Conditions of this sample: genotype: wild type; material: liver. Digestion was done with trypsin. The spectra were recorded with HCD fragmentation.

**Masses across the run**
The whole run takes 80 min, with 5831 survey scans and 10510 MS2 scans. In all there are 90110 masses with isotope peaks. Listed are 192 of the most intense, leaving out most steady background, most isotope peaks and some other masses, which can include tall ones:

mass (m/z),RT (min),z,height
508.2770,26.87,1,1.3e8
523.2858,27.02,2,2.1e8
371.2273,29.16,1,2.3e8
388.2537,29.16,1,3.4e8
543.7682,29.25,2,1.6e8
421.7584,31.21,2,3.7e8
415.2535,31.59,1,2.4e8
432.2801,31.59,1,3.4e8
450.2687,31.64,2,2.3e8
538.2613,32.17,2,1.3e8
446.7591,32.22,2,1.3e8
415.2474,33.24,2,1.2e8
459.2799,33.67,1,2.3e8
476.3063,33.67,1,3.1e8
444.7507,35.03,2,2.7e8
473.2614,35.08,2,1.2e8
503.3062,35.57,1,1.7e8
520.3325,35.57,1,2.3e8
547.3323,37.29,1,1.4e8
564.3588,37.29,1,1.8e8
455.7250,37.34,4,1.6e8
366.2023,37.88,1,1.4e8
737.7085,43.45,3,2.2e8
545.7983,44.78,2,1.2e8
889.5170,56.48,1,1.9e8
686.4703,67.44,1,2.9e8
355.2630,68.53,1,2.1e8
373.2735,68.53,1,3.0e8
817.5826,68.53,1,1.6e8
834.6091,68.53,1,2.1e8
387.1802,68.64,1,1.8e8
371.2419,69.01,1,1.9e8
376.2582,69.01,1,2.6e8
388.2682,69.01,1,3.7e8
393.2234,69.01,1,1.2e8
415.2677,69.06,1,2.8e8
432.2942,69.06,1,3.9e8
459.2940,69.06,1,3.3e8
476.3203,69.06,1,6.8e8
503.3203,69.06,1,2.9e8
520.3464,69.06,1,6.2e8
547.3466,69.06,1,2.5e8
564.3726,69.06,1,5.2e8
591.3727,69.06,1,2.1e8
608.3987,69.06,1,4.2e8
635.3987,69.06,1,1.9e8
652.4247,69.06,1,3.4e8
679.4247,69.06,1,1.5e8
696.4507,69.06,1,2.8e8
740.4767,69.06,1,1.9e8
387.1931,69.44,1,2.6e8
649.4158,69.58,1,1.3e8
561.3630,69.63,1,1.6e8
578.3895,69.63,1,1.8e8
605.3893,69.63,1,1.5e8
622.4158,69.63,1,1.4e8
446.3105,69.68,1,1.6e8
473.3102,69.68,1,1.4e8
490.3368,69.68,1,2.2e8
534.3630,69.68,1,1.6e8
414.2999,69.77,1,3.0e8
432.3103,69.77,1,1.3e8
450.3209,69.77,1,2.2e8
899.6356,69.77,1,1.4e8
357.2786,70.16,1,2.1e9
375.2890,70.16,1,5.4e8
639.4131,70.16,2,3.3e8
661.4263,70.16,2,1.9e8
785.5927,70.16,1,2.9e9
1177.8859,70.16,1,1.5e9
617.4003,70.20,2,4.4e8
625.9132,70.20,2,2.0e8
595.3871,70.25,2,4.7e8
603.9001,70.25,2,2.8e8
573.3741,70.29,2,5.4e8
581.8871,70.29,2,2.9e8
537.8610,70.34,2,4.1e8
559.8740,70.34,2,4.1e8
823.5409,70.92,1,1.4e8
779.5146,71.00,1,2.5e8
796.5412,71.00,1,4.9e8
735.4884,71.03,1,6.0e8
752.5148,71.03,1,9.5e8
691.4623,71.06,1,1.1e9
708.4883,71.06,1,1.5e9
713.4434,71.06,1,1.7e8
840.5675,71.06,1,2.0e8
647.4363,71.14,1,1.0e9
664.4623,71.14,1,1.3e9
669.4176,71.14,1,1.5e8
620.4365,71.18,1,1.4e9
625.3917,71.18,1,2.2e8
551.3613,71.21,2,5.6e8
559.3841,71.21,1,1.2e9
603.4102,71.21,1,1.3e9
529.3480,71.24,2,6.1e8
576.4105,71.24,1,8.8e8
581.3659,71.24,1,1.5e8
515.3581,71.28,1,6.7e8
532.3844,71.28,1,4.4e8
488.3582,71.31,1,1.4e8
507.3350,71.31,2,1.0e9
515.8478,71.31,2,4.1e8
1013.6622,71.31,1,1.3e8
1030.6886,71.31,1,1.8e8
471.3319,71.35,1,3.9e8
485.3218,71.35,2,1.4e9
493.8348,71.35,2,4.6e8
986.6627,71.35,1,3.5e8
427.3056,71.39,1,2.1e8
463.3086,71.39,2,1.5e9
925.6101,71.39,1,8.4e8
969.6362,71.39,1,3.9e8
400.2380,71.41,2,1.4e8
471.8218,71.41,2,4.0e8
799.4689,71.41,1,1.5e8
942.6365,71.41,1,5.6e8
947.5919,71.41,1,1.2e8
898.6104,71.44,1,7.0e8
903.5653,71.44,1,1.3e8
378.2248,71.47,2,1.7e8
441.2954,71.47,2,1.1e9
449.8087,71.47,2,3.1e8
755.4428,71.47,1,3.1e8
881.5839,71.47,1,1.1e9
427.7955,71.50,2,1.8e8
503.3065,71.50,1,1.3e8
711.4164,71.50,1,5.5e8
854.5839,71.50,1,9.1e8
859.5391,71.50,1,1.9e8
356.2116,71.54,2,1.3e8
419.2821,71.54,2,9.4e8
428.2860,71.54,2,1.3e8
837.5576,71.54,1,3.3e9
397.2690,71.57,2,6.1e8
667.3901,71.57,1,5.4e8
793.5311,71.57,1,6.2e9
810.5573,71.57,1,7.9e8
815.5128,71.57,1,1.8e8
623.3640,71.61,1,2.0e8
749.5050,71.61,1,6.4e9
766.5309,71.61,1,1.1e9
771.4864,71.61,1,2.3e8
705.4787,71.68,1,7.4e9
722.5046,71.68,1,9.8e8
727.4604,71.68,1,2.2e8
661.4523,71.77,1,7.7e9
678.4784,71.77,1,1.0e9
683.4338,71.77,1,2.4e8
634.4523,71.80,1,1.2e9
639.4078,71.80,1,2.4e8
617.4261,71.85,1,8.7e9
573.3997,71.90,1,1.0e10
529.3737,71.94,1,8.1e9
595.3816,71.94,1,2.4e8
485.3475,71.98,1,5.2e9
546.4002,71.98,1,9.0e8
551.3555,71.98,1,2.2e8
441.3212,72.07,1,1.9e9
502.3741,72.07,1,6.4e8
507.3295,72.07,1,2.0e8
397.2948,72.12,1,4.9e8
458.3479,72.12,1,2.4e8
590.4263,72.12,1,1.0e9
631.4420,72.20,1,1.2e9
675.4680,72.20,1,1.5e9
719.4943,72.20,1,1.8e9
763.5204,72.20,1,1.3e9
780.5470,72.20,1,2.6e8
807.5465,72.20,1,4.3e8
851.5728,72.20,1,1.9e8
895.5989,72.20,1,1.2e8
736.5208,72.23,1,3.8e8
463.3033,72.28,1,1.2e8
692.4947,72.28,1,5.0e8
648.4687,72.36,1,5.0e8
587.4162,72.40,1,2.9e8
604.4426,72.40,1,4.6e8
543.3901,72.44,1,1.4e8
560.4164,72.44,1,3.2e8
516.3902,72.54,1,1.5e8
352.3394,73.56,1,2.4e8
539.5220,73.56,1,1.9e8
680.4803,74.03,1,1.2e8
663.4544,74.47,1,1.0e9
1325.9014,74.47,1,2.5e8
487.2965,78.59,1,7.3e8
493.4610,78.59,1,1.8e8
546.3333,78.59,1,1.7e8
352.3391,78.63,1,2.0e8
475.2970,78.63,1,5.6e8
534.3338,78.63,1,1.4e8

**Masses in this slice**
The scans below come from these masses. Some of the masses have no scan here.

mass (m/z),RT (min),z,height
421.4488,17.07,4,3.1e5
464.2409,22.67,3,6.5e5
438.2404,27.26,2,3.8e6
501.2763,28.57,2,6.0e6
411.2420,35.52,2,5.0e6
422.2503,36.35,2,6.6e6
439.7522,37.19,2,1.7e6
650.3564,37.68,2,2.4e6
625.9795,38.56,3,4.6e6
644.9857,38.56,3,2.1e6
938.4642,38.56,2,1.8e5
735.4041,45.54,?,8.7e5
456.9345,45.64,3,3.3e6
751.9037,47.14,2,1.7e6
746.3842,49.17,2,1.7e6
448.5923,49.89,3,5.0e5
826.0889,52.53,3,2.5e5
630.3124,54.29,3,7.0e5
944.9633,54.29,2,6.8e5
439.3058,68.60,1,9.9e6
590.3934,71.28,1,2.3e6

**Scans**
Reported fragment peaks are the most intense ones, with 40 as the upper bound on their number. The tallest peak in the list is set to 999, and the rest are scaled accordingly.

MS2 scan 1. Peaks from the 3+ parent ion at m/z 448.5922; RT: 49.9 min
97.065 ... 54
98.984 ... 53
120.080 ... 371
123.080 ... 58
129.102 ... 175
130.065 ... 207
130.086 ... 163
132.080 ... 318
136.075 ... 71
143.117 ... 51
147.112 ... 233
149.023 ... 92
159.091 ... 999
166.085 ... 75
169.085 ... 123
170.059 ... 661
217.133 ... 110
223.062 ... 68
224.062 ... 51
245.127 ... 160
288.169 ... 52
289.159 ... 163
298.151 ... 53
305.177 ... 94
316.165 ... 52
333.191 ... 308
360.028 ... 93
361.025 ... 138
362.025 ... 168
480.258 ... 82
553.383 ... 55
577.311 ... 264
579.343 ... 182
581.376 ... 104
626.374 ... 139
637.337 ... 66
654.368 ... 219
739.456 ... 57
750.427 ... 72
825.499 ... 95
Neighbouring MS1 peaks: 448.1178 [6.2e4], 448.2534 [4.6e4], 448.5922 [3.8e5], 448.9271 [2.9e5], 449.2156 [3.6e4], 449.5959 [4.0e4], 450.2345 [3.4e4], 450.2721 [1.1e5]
Proposed peptides:
* WTRPLLPFWK (confidence 99%)
Peak identities:
- imm. F, 120.080
- y1-H2O+, 129.102
- y1-NH3+, 130.086
- y1+, 147.112
- imm. W, 159.091
- PF-CO internal, 217.133
- PF internal, 245.127
- y4++, 289.159
- y2-NH3+, 316.165
- y2+, 333.191
- y3+, 480.258
- y4+, 577.311
- y9++, 579.343
- a5+, 626.374
- b5-NH3+, 637.337
- b5+, 654.368
- b6-NH3+, 750.427

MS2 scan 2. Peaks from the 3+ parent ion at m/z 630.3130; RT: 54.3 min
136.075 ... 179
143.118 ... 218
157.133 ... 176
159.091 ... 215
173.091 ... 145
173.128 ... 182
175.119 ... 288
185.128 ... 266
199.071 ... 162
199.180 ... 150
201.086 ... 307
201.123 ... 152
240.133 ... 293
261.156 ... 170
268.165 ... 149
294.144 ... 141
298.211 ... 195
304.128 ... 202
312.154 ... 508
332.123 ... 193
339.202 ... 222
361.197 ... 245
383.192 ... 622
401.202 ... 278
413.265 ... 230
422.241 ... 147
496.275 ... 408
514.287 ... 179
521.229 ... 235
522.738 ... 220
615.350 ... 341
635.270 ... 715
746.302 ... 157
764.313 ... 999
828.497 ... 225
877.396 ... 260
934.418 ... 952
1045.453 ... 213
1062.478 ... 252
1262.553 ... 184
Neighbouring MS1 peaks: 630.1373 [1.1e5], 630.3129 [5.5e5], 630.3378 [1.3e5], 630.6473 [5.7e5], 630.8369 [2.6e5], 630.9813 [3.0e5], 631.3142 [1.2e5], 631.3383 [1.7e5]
Proposed peptides:
* ESLALIAEQGLENC[Carbamidomethyl]WR (confidence 99%)
Peak identities:
- LA-CO internal, 157.133
- imm. W, 159.091
- AE-CO internal, 173.091
- SL-CO internal, 173.128
- y1+, 175.119
- LA internal, 185.128
- b2-H2O+, 199.071
- AE internal, 201.086
- SL internal, 201.123
- LAL internal, 298.211
- b3-H2O+, 312.154
- y2+, 361.197
- b4-H2O+, 383.192
- b4+, 401.202
- b5-H2O+, 496.275
- b5+, 514.287
- y3+, 521.229
- y8-H2O++, 522.738
- y4+, 635.270
- y5-H2O+, 746.302
- y5+, 764.313
- y6+, 877.396
- y7+, 934.418
- y8-NH3+, 1045.453
- y8+, 1062.478
- y10+, 1262.553

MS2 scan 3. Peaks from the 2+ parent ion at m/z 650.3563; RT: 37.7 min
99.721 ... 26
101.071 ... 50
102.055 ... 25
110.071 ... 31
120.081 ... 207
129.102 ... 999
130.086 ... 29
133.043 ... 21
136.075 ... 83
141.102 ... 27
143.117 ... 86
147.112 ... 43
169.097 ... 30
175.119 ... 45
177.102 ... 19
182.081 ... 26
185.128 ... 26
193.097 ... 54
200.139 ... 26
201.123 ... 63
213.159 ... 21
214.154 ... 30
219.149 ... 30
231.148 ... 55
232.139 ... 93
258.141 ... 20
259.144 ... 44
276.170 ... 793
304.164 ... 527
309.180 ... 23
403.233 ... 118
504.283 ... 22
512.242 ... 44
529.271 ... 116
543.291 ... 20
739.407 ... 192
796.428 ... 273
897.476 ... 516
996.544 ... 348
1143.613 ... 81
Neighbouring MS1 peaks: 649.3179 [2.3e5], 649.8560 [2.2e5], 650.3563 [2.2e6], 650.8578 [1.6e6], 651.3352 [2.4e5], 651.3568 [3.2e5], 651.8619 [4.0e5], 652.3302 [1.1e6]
Proposed peptides:
* [Carbamidomethyl]-VFVTGPLPAEGR (confidence 85%)
Peak identities:
- imm. E, 102.055
- imm. F, 120.081
- a1+, 129.102
- PA-CO internal, 141.102
- PA internal, 169.097
- y1+, 175.119
- VT internal, 201.123
- y2+, 232.139
- a2+, 276.170
- b2+, 304.164
- b3+, 403.233
- b4+, 504.283
- y5-NH3+, 512.242
- y5+, 529.271
- b5-H2O+, 543.291
- y7+, 739.407
- y8+, 796.428
- y9+, 897.476
- y10+, 996.544
- y11+, 1143.613

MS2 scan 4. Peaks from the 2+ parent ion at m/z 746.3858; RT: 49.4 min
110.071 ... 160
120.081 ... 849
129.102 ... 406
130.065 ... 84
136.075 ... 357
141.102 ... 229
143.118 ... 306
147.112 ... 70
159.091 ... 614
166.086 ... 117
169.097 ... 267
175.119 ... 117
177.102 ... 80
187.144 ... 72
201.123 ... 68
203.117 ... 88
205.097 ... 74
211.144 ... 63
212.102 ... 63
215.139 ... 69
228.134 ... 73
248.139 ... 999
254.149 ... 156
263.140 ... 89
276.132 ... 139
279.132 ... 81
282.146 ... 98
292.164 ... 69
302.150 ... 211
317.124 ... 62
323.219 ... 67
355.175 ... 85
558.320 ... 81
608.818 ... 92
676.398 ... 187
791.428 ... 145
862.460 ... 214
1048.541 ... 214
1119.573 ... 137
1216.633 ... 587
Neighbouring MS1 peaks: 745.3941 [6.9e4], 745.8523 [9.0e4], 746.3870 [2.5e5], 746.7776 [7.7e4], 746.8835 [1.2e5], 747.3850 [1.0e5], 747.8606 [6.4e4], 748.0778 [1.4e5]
Proposed peptides:
* [Carbamidomethyl]-AFPAWADTSILSR (confidence 65%)
Peak identities:
- imm. F, 120.081
- PA-CO internal, 141.102
- imm. W, 159.091
- PA internal, 169.097
- y1+, 175.119
- SI internal, 201.123
- a2+, 248.139
- b2+, 276.132
- b3-H2O+, 355.175
- y5-NH3+, 558.320
- y11++, 608.818
- y6+, 676.398
- y7+, 791.428
- y8+, 862.460
- y9+, 1048.541
- y10+, 1119.573
- y11+, 1216.633

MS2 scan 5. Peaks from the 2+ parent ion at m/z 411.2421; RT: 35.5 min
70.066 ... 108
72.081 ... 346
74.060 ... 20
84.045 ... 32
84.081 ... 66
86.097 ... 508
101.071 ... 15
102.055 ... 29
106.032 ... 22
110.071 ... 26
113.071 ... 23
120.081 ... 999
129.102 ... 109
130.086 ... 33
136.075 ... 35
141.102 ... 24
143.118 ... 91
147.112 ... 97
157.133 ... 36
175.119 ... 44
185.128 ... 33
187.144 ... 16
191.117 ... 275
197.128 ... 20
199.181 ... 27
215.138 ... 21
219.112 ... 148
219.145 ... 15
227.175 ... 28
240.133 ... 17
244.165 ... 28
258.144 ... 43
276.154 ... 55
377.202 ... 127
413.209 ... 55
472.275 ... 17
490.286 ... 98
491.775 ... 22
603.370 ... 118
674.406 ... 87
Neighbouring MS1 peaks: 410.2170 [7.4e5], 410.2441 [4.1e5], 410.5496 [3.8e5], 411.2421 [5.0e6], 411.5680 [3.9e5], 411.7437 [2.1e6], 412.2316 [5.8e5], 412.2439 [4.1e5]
Proposed peptides:
* FAILTEK (confidence 99%)
Peak identities:
- imm. T, 74.060
- imm. E-H2O, 84.045
- imm. K-NH3, 84.081
- imm. L/I, 86.097
- imm. E, 102.055
- imm. F, 120.081
- y1-H2O+, 129.102
- y1-NH3+, 130.086
- y1+, 147.112
- AI-CO internal, 157.133
- AI internal, 185.128
- LT-CO internal, 187.144
- a2+, 191.117
- LT-H2O internal, 197.128
- IL-CO internal, 199.181
- LT internal, 215.138
- b2+, 219.112
- IL internal, 227.175
- y2-H2O+, 258.144
- y2+, 276.154
- y3+, 377.202
- y4-H2O+, 472.275
- y4+, 490.286
- y5+, 603.370
- y6+, 674.406

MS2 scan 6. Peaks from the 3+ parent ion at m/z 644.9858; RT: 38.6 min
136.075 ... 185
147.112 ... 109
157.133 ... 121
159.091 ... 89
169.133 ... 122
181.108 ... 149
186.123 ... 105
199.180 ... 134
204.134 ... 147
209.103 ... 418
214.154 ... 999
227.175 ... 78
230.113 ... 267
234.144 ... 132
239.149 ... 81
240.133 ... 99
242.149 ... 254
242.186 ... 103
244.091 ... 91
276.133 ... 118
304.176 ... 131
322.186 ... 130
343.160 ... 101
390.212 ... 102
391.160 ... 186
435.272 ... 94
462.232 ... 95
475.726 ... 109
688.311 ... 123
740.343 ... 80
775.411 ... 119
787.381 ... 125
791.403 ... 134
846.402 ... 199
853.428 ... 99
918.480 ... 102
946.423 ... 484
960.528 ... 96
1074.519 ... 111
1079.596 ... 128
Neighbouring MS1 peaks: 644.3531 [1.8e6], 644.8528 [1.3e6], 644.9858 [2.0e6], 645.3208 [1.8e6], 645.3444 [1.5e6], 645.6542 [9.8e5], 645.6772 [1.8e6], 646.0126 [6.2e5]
Proposed peptides:
* [Carbamidomethyl]-ALFQDVQKPSQDEWGK (confidence 35%)
Peak identities:
- y1+, 147.112
- imm. W, 159.091
- y2-H2O+, 186.123
- y2+, 204.134
- a2+, 214.154
- b2+, 242.149
- QDV internal, 343.160
- y3+, 390.212
- FQD internal, 391.160
- y14++, 846.402
- y8+, 946.423
- y9+, 1074.519

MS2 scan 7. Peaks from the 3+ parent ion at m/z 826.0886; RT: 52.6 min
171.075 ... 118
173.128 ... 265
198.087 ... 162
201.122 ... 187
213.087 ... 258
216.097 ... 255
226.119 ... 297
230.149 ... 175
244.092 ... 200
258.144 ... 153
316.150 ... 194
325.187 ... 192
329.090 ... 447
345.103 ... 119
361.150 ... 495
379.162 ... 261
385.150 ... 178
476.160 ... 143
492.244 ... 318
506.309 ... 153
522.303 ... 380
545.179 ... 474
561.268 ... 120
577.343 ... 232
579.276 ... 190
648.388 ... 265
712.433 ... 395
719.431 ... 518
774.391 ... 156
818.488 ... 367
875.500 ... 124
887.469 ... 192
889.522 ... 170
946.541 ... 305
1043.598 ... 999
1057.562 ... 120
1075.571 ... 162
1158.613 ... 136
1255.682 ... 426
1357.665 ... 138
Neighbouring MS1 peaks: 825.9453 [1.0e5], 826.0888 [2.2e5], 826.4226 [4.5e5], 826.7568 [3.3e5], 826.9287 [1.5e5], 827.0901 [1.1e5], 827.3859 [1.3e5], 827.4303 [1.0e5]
Proposed peptides:
* [Carbamidomethyl]-ASYISSAQLDQPDPGAVAAAAIFR (confidence 75%)
Peak identities:
- IS-CO internal, 173.128
- b2-H2O+, 198.087
- IS internal, 201.122
- PD internal, 213.087
- b2+, 216.097
- QP internal, 226.119
- DQ internal, 244.092
- PGAV internal, 325.187
- b3-H2O+, 361.150
- b3+, 379.162
- b4+, 492.244
- y4+, 506.309
- y11++, 522.303
- b5-H2O+, 561.268
- y5+, 577.343
- b5+, 579.276
- y6+, 648.388
- y7+, 719.431
- y8+, 818.488
- y9+, 889.522
- y10+, 946.541
- y11+, 1043.598
- y12+, 1158.613
- y13+, 1255.682

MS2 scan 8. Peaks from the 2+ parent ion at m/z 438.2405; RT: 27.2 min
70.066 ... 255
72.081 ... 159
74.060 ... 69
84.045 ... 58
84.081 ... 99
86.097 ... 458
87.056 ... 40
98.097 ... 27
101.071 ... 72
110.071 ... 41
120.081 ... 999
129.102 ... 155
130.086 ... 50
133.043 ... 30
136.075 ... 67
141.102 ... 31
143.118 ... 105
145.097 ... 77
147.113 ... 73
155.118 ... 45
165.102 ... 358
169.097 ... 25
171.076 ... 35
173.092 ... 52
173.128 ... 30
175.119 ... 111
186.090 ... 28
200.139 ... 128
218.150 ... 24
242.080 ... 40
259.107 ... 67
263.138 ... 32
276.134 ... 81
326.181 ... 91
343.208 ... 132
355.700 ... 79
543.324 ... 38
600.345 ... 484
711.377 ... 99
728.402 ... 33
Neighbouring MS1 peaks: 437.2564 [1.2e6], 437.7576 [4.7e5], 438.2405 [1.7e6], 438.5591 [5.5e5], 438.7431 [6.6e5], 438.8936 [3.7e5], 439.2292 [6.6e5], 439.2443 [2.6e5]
Proposed peptides:
* FQGSLPAR (confidence 99%)
Peak identities:
- imm. P, 70.066
- imm. Q-NH3, 84.045
- imm. L/I, 86.097
- imm. Q, 101.071
- imm. F, 120.081
- PA-CO internal, 141.102
- PA internal, 169.097
- y1+, 175.119
- b2-NH3+, 259.107
- b2+, 276.134
- y3-NH3+, 326.181
- y3+, 343.208
- y7-H2O++, 355.700
- y5+, 543.324
- y6+, 600.345
- y7-NH3+, 711.377
- y7+, 728.402

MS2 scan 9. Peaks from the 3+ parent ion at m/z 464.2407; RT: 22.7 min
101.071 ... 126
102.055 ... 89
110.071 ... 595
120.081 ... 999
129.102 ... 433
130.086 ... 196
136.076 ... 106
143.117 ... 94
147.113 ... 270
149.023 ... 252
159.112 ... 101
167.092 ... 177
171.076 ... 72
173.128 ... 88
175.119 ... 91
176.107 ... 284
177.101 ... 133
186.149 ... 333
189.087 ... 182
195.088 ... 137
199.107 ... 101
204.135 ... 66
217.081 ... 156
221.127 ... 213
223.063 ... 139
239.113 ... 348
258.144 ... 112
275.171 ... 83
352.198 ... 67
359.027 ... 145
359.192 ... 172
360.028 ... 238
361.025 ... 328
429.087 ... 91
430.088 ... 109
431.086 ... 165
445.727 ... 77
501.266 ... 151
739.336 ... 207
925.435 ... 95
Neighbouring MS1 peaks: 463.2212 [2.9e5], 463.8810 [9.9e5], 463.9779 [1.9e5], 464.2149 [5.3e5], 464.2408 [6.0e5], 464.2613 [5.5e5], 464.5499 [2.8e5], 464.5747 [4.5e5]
Proposed peptides:
* THLSLSHNPEQK (confidence 90%)
Peak identities:
- imm. Q, 101.071
- imm. E, 102.055
- imm. H, 110.071
- y1-H2O+, 129.102
- y1-NH3+, 130.086
- y1+, 147.113
- b2+, 239.113
- y2-NH3+, 258.144
- y2+, 275.171
- b3+, 352.198
- b8++, 445.727
- y4+, 501.266

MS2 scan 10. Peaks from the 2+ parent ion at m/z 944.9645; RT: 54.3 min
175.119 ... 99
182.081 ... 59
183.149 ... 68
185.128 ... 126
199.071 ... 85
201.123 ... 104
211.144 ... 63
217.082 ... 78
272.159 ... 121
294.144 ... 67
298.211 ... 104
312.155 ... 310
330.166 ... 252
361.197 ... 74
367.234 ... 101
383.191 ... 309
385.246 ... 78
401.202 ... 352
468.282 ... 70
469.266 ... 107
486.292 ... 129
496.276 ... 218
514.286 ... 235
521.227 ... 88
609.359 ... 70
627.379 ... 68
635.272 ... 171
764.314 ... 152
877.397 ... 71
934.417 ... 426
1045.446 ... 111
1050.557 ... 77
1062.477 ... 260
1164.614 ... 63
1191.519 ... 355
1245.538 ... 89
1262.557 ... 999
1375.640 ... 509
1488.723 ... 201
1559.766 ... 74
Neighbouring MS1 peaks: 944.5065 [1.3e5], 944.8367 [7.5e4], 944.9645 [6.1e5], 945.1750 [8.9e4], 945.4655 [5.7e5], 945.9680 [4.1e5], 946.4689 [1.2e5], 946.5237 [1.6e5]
The same neutral mass as scan 2, at another charge and at about the same time. Shared peaks include scan 2's y2+, y3+, y4+, y5+, y6+, y7+, y8+ and y10+.
Proposed peptides:
* ESLALIAEQGLENC[Carbamidomethyl]WR (confidence 99%)
Peak identities:
- y1+, 175.119
- LA internal, 185.128
- b2-H2O+, 199.071
- SL internal, 201.123
- b2+, 217.082
- SLA internal, 272.159
- LAL internal, 298.211
- b3-H2O+, 312.155
- b3+, 330.166
- y2+, 361.197
- b4-H2O+, 383.191
- SLAL internal, 385.246
- b4+, 401.202
- a5+, 486.292
- b5-H2O+, 496.276
- b5+, 514.286
- y3+, 521.227
- b6-H2O+, 609.359
- y4+, 635.272
- y5+, 764.314
- y6+, 877.397
- y7+, 934.417
- y8-NH3+, 1045.446
- y8+, 1062.477
- y9+, 1191.519
- y10-NH3+, 1245.538
- y10+, 1262.557
- y11+, 1375.640
- y12+, 1488.723
- y13+, 1559.766

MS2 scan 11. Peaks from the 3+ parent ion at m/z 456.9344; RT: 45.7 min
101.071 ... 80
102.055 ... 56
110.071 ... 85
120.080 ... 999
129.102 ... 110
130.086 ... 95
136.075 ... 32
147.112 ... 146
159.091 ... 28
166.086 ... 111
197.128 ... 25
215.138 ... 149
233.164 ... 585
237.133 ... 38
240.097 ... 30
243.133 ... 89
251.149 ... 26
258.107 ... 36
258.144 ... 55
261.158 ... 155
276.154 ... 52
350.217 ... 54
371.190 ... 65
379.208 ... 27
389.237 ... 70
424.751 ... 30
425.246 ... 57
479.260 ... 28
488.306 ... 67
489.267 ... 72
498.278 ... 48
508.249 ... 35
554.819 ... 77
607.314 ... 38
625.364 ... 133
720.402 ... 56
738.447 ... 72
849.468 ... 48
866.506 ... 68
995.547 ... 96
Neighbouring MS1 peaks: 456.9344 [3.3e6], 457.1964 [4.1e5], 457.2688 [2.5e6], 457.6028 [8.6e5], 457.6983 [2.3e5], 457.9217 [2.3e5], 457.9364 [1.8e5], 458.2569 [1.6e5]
Proposed peptides:
* LFLEQIHVLEK (confidence 99%)
Peak identities:
- imm. Q, 101.071
- imm. E, 102.055
- imm. H, 110.071
- imm. F, 120.080
- y1-H2O+, 129.102
- y1-NH3+, 130.086
- y1+, 147.112
- LE-CO internal, 215.138
- a2+, 233.164
- HV internal, 237.133
- EQ-H2O internal, 240.097
- LE internal, 243.133
- IH internal, 251.149
- EQ internal, 258.107
- y2-H2O+, 258.144
- b2+, 261.158
- y2+, 276.154
- IHV internal, 350.217
- LEQ internal, 371.190
- QIH internal, 379.208
- y3+, 389.237
- y7-H2O++, 424.751
- y7-NH3++, 425.246
- HVLE internal, 479.260
- y4+, 488.306
- y8-H2O++, 489.267
- y8++, 498.278
- EQIH internal, 508.249
- y9++, 554.819
- y5+, 625.364
- y6+, 738.447
- y7+, 866.506
- y8+, 995.547

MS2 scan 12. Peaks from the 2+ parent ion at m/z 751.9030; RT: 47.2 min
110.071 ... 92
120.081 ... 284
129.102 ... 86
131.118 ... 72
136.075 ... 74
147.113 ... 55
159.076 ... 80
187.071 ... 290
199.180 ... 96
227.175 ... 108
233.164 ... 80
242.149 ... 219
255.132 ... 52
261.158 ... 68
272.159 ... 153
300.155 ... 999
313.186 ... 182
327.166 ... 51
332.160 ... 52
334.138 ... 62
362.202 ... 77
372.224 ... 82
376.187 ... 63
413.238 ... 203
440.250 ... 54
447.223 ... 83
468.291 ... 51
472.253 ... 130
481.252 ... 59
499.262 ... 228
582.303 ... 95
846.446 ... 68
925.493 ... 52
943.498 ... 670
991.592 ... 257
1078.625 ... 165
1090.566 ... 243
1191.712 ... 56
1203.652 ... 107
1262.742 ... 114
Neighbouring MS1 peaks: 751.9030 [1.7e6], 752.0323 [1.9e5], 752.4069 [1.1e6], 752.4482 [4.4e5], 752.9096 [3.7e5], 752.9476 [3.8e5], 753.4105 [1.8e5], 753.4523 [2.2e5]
Proposed peptides:
* DAILFPSFIHSQK (confidence 65%)
* DALLFPSFIHSQK (confidence 35%)
The sequence fits with Ile and with Leu.
Peak identities (first sequence):
- imm. H, 110.071
- imm. F, 120.081
- y1-H2O+, 129.102
- y1+, 147.113
- a2+, 159.076
- b2+, 187.071
- IL-CO internal, 199.180
- IL internal, 227.175
- LF-CO internal, 233.164
- LF internal, 261.158
- a3+, 272.159
- b3+, 300.155
- FPS internal, 332.160
- y3+, 362.202
- b4+, 413.238
- y8++, 472.253
- y4-H2O+, 481.252
- y4+, 499.262
- PSFIH internal, 582.303
- y7+, 846.446
- y8-H2O+, 925.493
- y8+, 943.498
- y9+, 1090.566
- y10+, 1203.652

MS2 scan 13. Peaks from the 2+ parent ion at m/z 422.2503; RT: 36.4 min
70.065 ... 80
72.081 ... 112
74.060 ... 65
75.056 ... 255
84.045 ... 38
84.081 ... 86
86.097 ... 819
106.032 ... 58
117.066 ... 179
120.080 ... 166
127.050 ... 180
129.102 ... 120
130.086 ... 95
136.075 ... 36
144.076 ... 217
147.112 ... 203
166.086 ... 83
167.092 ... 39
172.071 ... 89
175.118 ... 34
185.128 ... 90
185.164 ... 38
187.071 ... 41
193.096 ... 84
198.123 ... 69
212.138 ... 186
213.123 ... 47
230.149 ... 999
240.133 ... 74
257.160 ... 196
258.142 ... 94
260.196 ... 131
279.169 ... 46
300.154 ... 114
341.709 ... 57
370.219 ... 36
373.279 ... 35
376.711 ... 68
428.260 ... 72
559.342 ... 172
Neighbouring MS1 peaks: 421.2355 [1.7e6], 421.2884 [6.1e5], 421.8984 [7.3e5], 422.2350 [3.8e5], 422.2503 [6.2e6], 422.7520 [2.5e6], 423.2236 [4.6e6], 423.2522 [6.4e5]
Proposed peptides:
* [Carbamidomethyl]-NLGEILK (confidence 90%)
Peak identities:
- imm. E-H2O, 84.045
- imm. K-NH3, 84.081
- imm. L/I, 86.097
- y1-H2O+, 129.102
- y1-NH3+, 130.086
- a1+, 144.076
- y1+, 147.112
- b1+, 172.071
- a2+, 257.160
- y2+, 260.196
- LGE internal, 300.154
- y3+, 373.279
- y5+, 559.342

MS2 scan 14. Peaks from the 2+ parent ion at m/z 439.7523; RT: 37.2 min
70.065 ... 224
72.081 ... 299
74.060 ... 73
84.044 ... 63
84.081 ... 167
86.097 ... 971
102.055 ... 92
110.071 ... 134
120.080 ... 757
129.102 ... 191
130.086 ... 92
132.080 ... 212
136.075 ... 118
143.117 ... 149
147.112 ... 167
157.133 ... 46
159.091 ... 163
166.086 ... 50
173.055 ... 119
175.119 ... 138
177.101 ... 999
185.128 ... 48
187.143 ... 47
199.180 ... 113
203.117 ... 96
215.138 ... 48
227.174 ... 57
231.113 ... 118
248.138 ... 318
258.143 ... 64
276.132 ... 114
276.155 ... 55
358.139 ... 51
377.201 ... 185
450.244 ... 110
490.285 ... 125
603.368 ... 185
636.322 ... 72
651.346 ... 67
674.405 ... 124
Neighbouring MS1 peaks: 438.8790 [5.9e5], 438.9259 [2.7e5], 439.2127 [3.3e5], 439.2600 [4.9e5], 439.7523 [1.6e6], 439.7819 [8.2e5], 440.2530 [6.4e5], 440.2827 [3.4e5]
Against scan 5, the neutral mass is about 57.02 Da heavier. The peaks in common include that scan's y1+, y2+, y3+, y4+, y5+ and y6+. Shifted by that mass: scan 5's b2+ to 276.132.
Proposed peptides:
* [Carbamidomethyl]-FAILTEK (confidence 85%)
Peak identities:
- imm. T, 74.060
- imm. E-H2O, 84.044
- imm. K-NH3, 84.081
- imm. L/I, 86.097
- imm. E, 102.055
- imm. F, 120.080
- y1-H2O+, 129.102
- y1-NH3+, 130.086
- y1+, 147.112
- AI-CO internal, 157.133
- a1+, 177.101
- AI internal, 185.128
- LT-CO internal, 187.143
- IL-CO internal, 199.180
- LT internal, 215.138
- IL internal, 227.174
- a2+, 248.138
- y2-H2O+, 258.143
- b2+, 276.132
- y2+, 276.155
- y3+, 377.201
- y4+, 490.285
- y5+, 603.368
- y6+, 674.405

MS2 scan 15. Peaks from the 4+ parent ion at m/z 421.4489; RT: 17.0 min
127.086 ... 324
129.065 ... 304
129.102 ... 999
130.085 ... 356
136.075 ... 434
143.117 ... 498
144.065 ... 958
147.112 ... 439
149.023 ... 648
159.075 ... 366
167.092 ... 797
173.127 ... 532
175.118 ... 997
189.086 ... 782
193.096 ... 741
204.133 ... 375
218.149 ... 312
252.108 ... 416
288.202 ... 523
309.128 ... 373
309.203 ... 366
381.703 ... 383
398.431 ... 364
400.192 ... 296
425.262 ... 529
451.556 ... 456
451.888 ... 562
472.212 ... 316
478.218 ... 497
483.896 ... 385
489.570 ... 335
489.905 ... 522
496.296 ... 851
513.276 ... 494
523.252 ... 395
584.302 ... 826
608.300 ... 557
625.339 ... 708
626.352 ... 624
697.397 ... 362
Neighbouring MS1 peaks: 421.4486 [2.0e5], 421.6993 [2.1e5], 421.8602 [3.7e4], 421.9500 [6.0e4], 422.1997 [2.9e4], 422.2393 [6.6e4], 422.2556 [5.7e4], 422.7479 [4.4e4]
Proposed peptides:
* [Carbamidomethyl]-DTNHGPQNHEAHLR (confidence 55%)
* DTNHGPQNH[Carbamidomethyl]EAHLR (confidence 10%)
The fragments leave the site open.
Peak identities (first sequence):
- y1+, 175.118
- y2+, 288.202
- y6++, 381.703
- y3+, 425.262
- y4+, 496.296
- y5+, 625.339

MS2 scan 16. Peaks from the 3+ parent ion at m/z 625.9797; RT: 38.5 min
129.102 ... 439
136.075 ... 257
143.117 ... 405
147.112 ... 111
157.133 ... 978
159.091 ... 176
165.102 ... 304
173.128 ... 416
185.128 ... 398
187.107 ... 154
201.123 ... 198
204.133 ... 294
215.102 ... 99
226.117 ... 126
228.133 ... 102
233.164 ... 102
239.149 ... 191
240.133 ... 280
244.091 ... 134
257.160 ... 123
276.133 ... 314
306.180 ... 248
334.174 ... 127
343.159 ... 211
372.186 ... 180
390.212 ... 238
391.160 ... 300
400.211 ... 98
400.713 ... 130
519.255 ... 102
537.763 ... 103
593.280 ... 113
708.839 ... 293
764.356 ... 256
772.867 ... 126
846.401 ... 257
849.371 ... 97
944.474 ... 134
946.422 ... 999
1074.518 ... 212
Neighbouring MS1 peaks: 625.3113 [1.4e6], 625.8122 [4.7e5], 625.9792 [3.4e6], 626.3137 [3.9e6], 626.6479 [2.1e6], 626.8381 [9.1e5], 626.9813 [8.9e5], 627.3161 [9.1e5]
Proposed peptides:
* ALFQDVQKPSQDEWGK (confidence 99%)
Peak identities:
- y1-H2O+, 129.102
- y1+, 147.112
- a2+, 157.133
- imm. W, 159.091
- b2+, 185.128
- y2-NH3+, 187.107
- y2+, 204.133
- DV internal, 215.102
- VQ internal, 228.133
- QD internal, 244.091
- QK internal, 257.160
- FQ internal, 276.133
- QDV internal, 343.159
- y3+, 390.212
- FQD internal, 391.160
- y4+, 519.255
- y9++, 537.763
- y10-NH3++, 593.280
- y12++, 708.839
- y13-NH3++, 764.356
- y13++, 772.867
- y14++, 846.401
- y7+, 849.371
- y8+, 946.422
- y9+, 1074.518

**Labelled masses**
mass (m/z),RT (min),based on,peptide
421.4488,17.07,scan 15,[Carbamidomethyl]-DTNHGPQNHEAHLR (uncertain)
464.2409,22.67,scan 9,THLSLSHNPEQK
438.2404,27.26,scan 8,FQGSLPAR
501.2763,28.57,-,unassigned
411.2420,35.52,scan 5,FAILTEK
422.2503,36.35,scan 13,[Carbamidomethyl]-NLGEILK
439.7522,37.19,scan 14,[Carbamidomethyl]-FAILTEK
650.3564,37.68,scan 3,[Carbamidomethyl]-VFVTGPLPAEGR
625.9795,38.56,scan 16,ALFQDVQKPSQDEWGK
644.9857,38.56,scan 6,[Carbamidomethyl]-ALFQDVQKPSQDEWGK (only a guess)
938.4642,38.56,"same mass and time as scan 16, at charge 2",ALFQDVQKPSQDEWGK
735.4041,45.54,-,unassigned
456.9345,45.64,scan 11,LFLEQIHVLEK
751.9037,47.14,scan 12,DAILFPSFIHSQK (I or L uncertain)
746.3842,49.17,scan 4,[Carbamidomethyl]-AFPAWADTSILSR (uncertain)
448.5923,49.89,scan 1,WTRPLLPFWK
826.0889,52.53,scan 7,[Carbamidomethyl]-ASYISSAQLDQPDPGAVAAAAIFR (uncertain)
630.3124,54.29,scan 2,ESLALIAEQGLENC[Carbamidomethyl]WR
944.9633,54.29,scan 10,ESLALIAEQGLENC[Carbamidomethyl]WR
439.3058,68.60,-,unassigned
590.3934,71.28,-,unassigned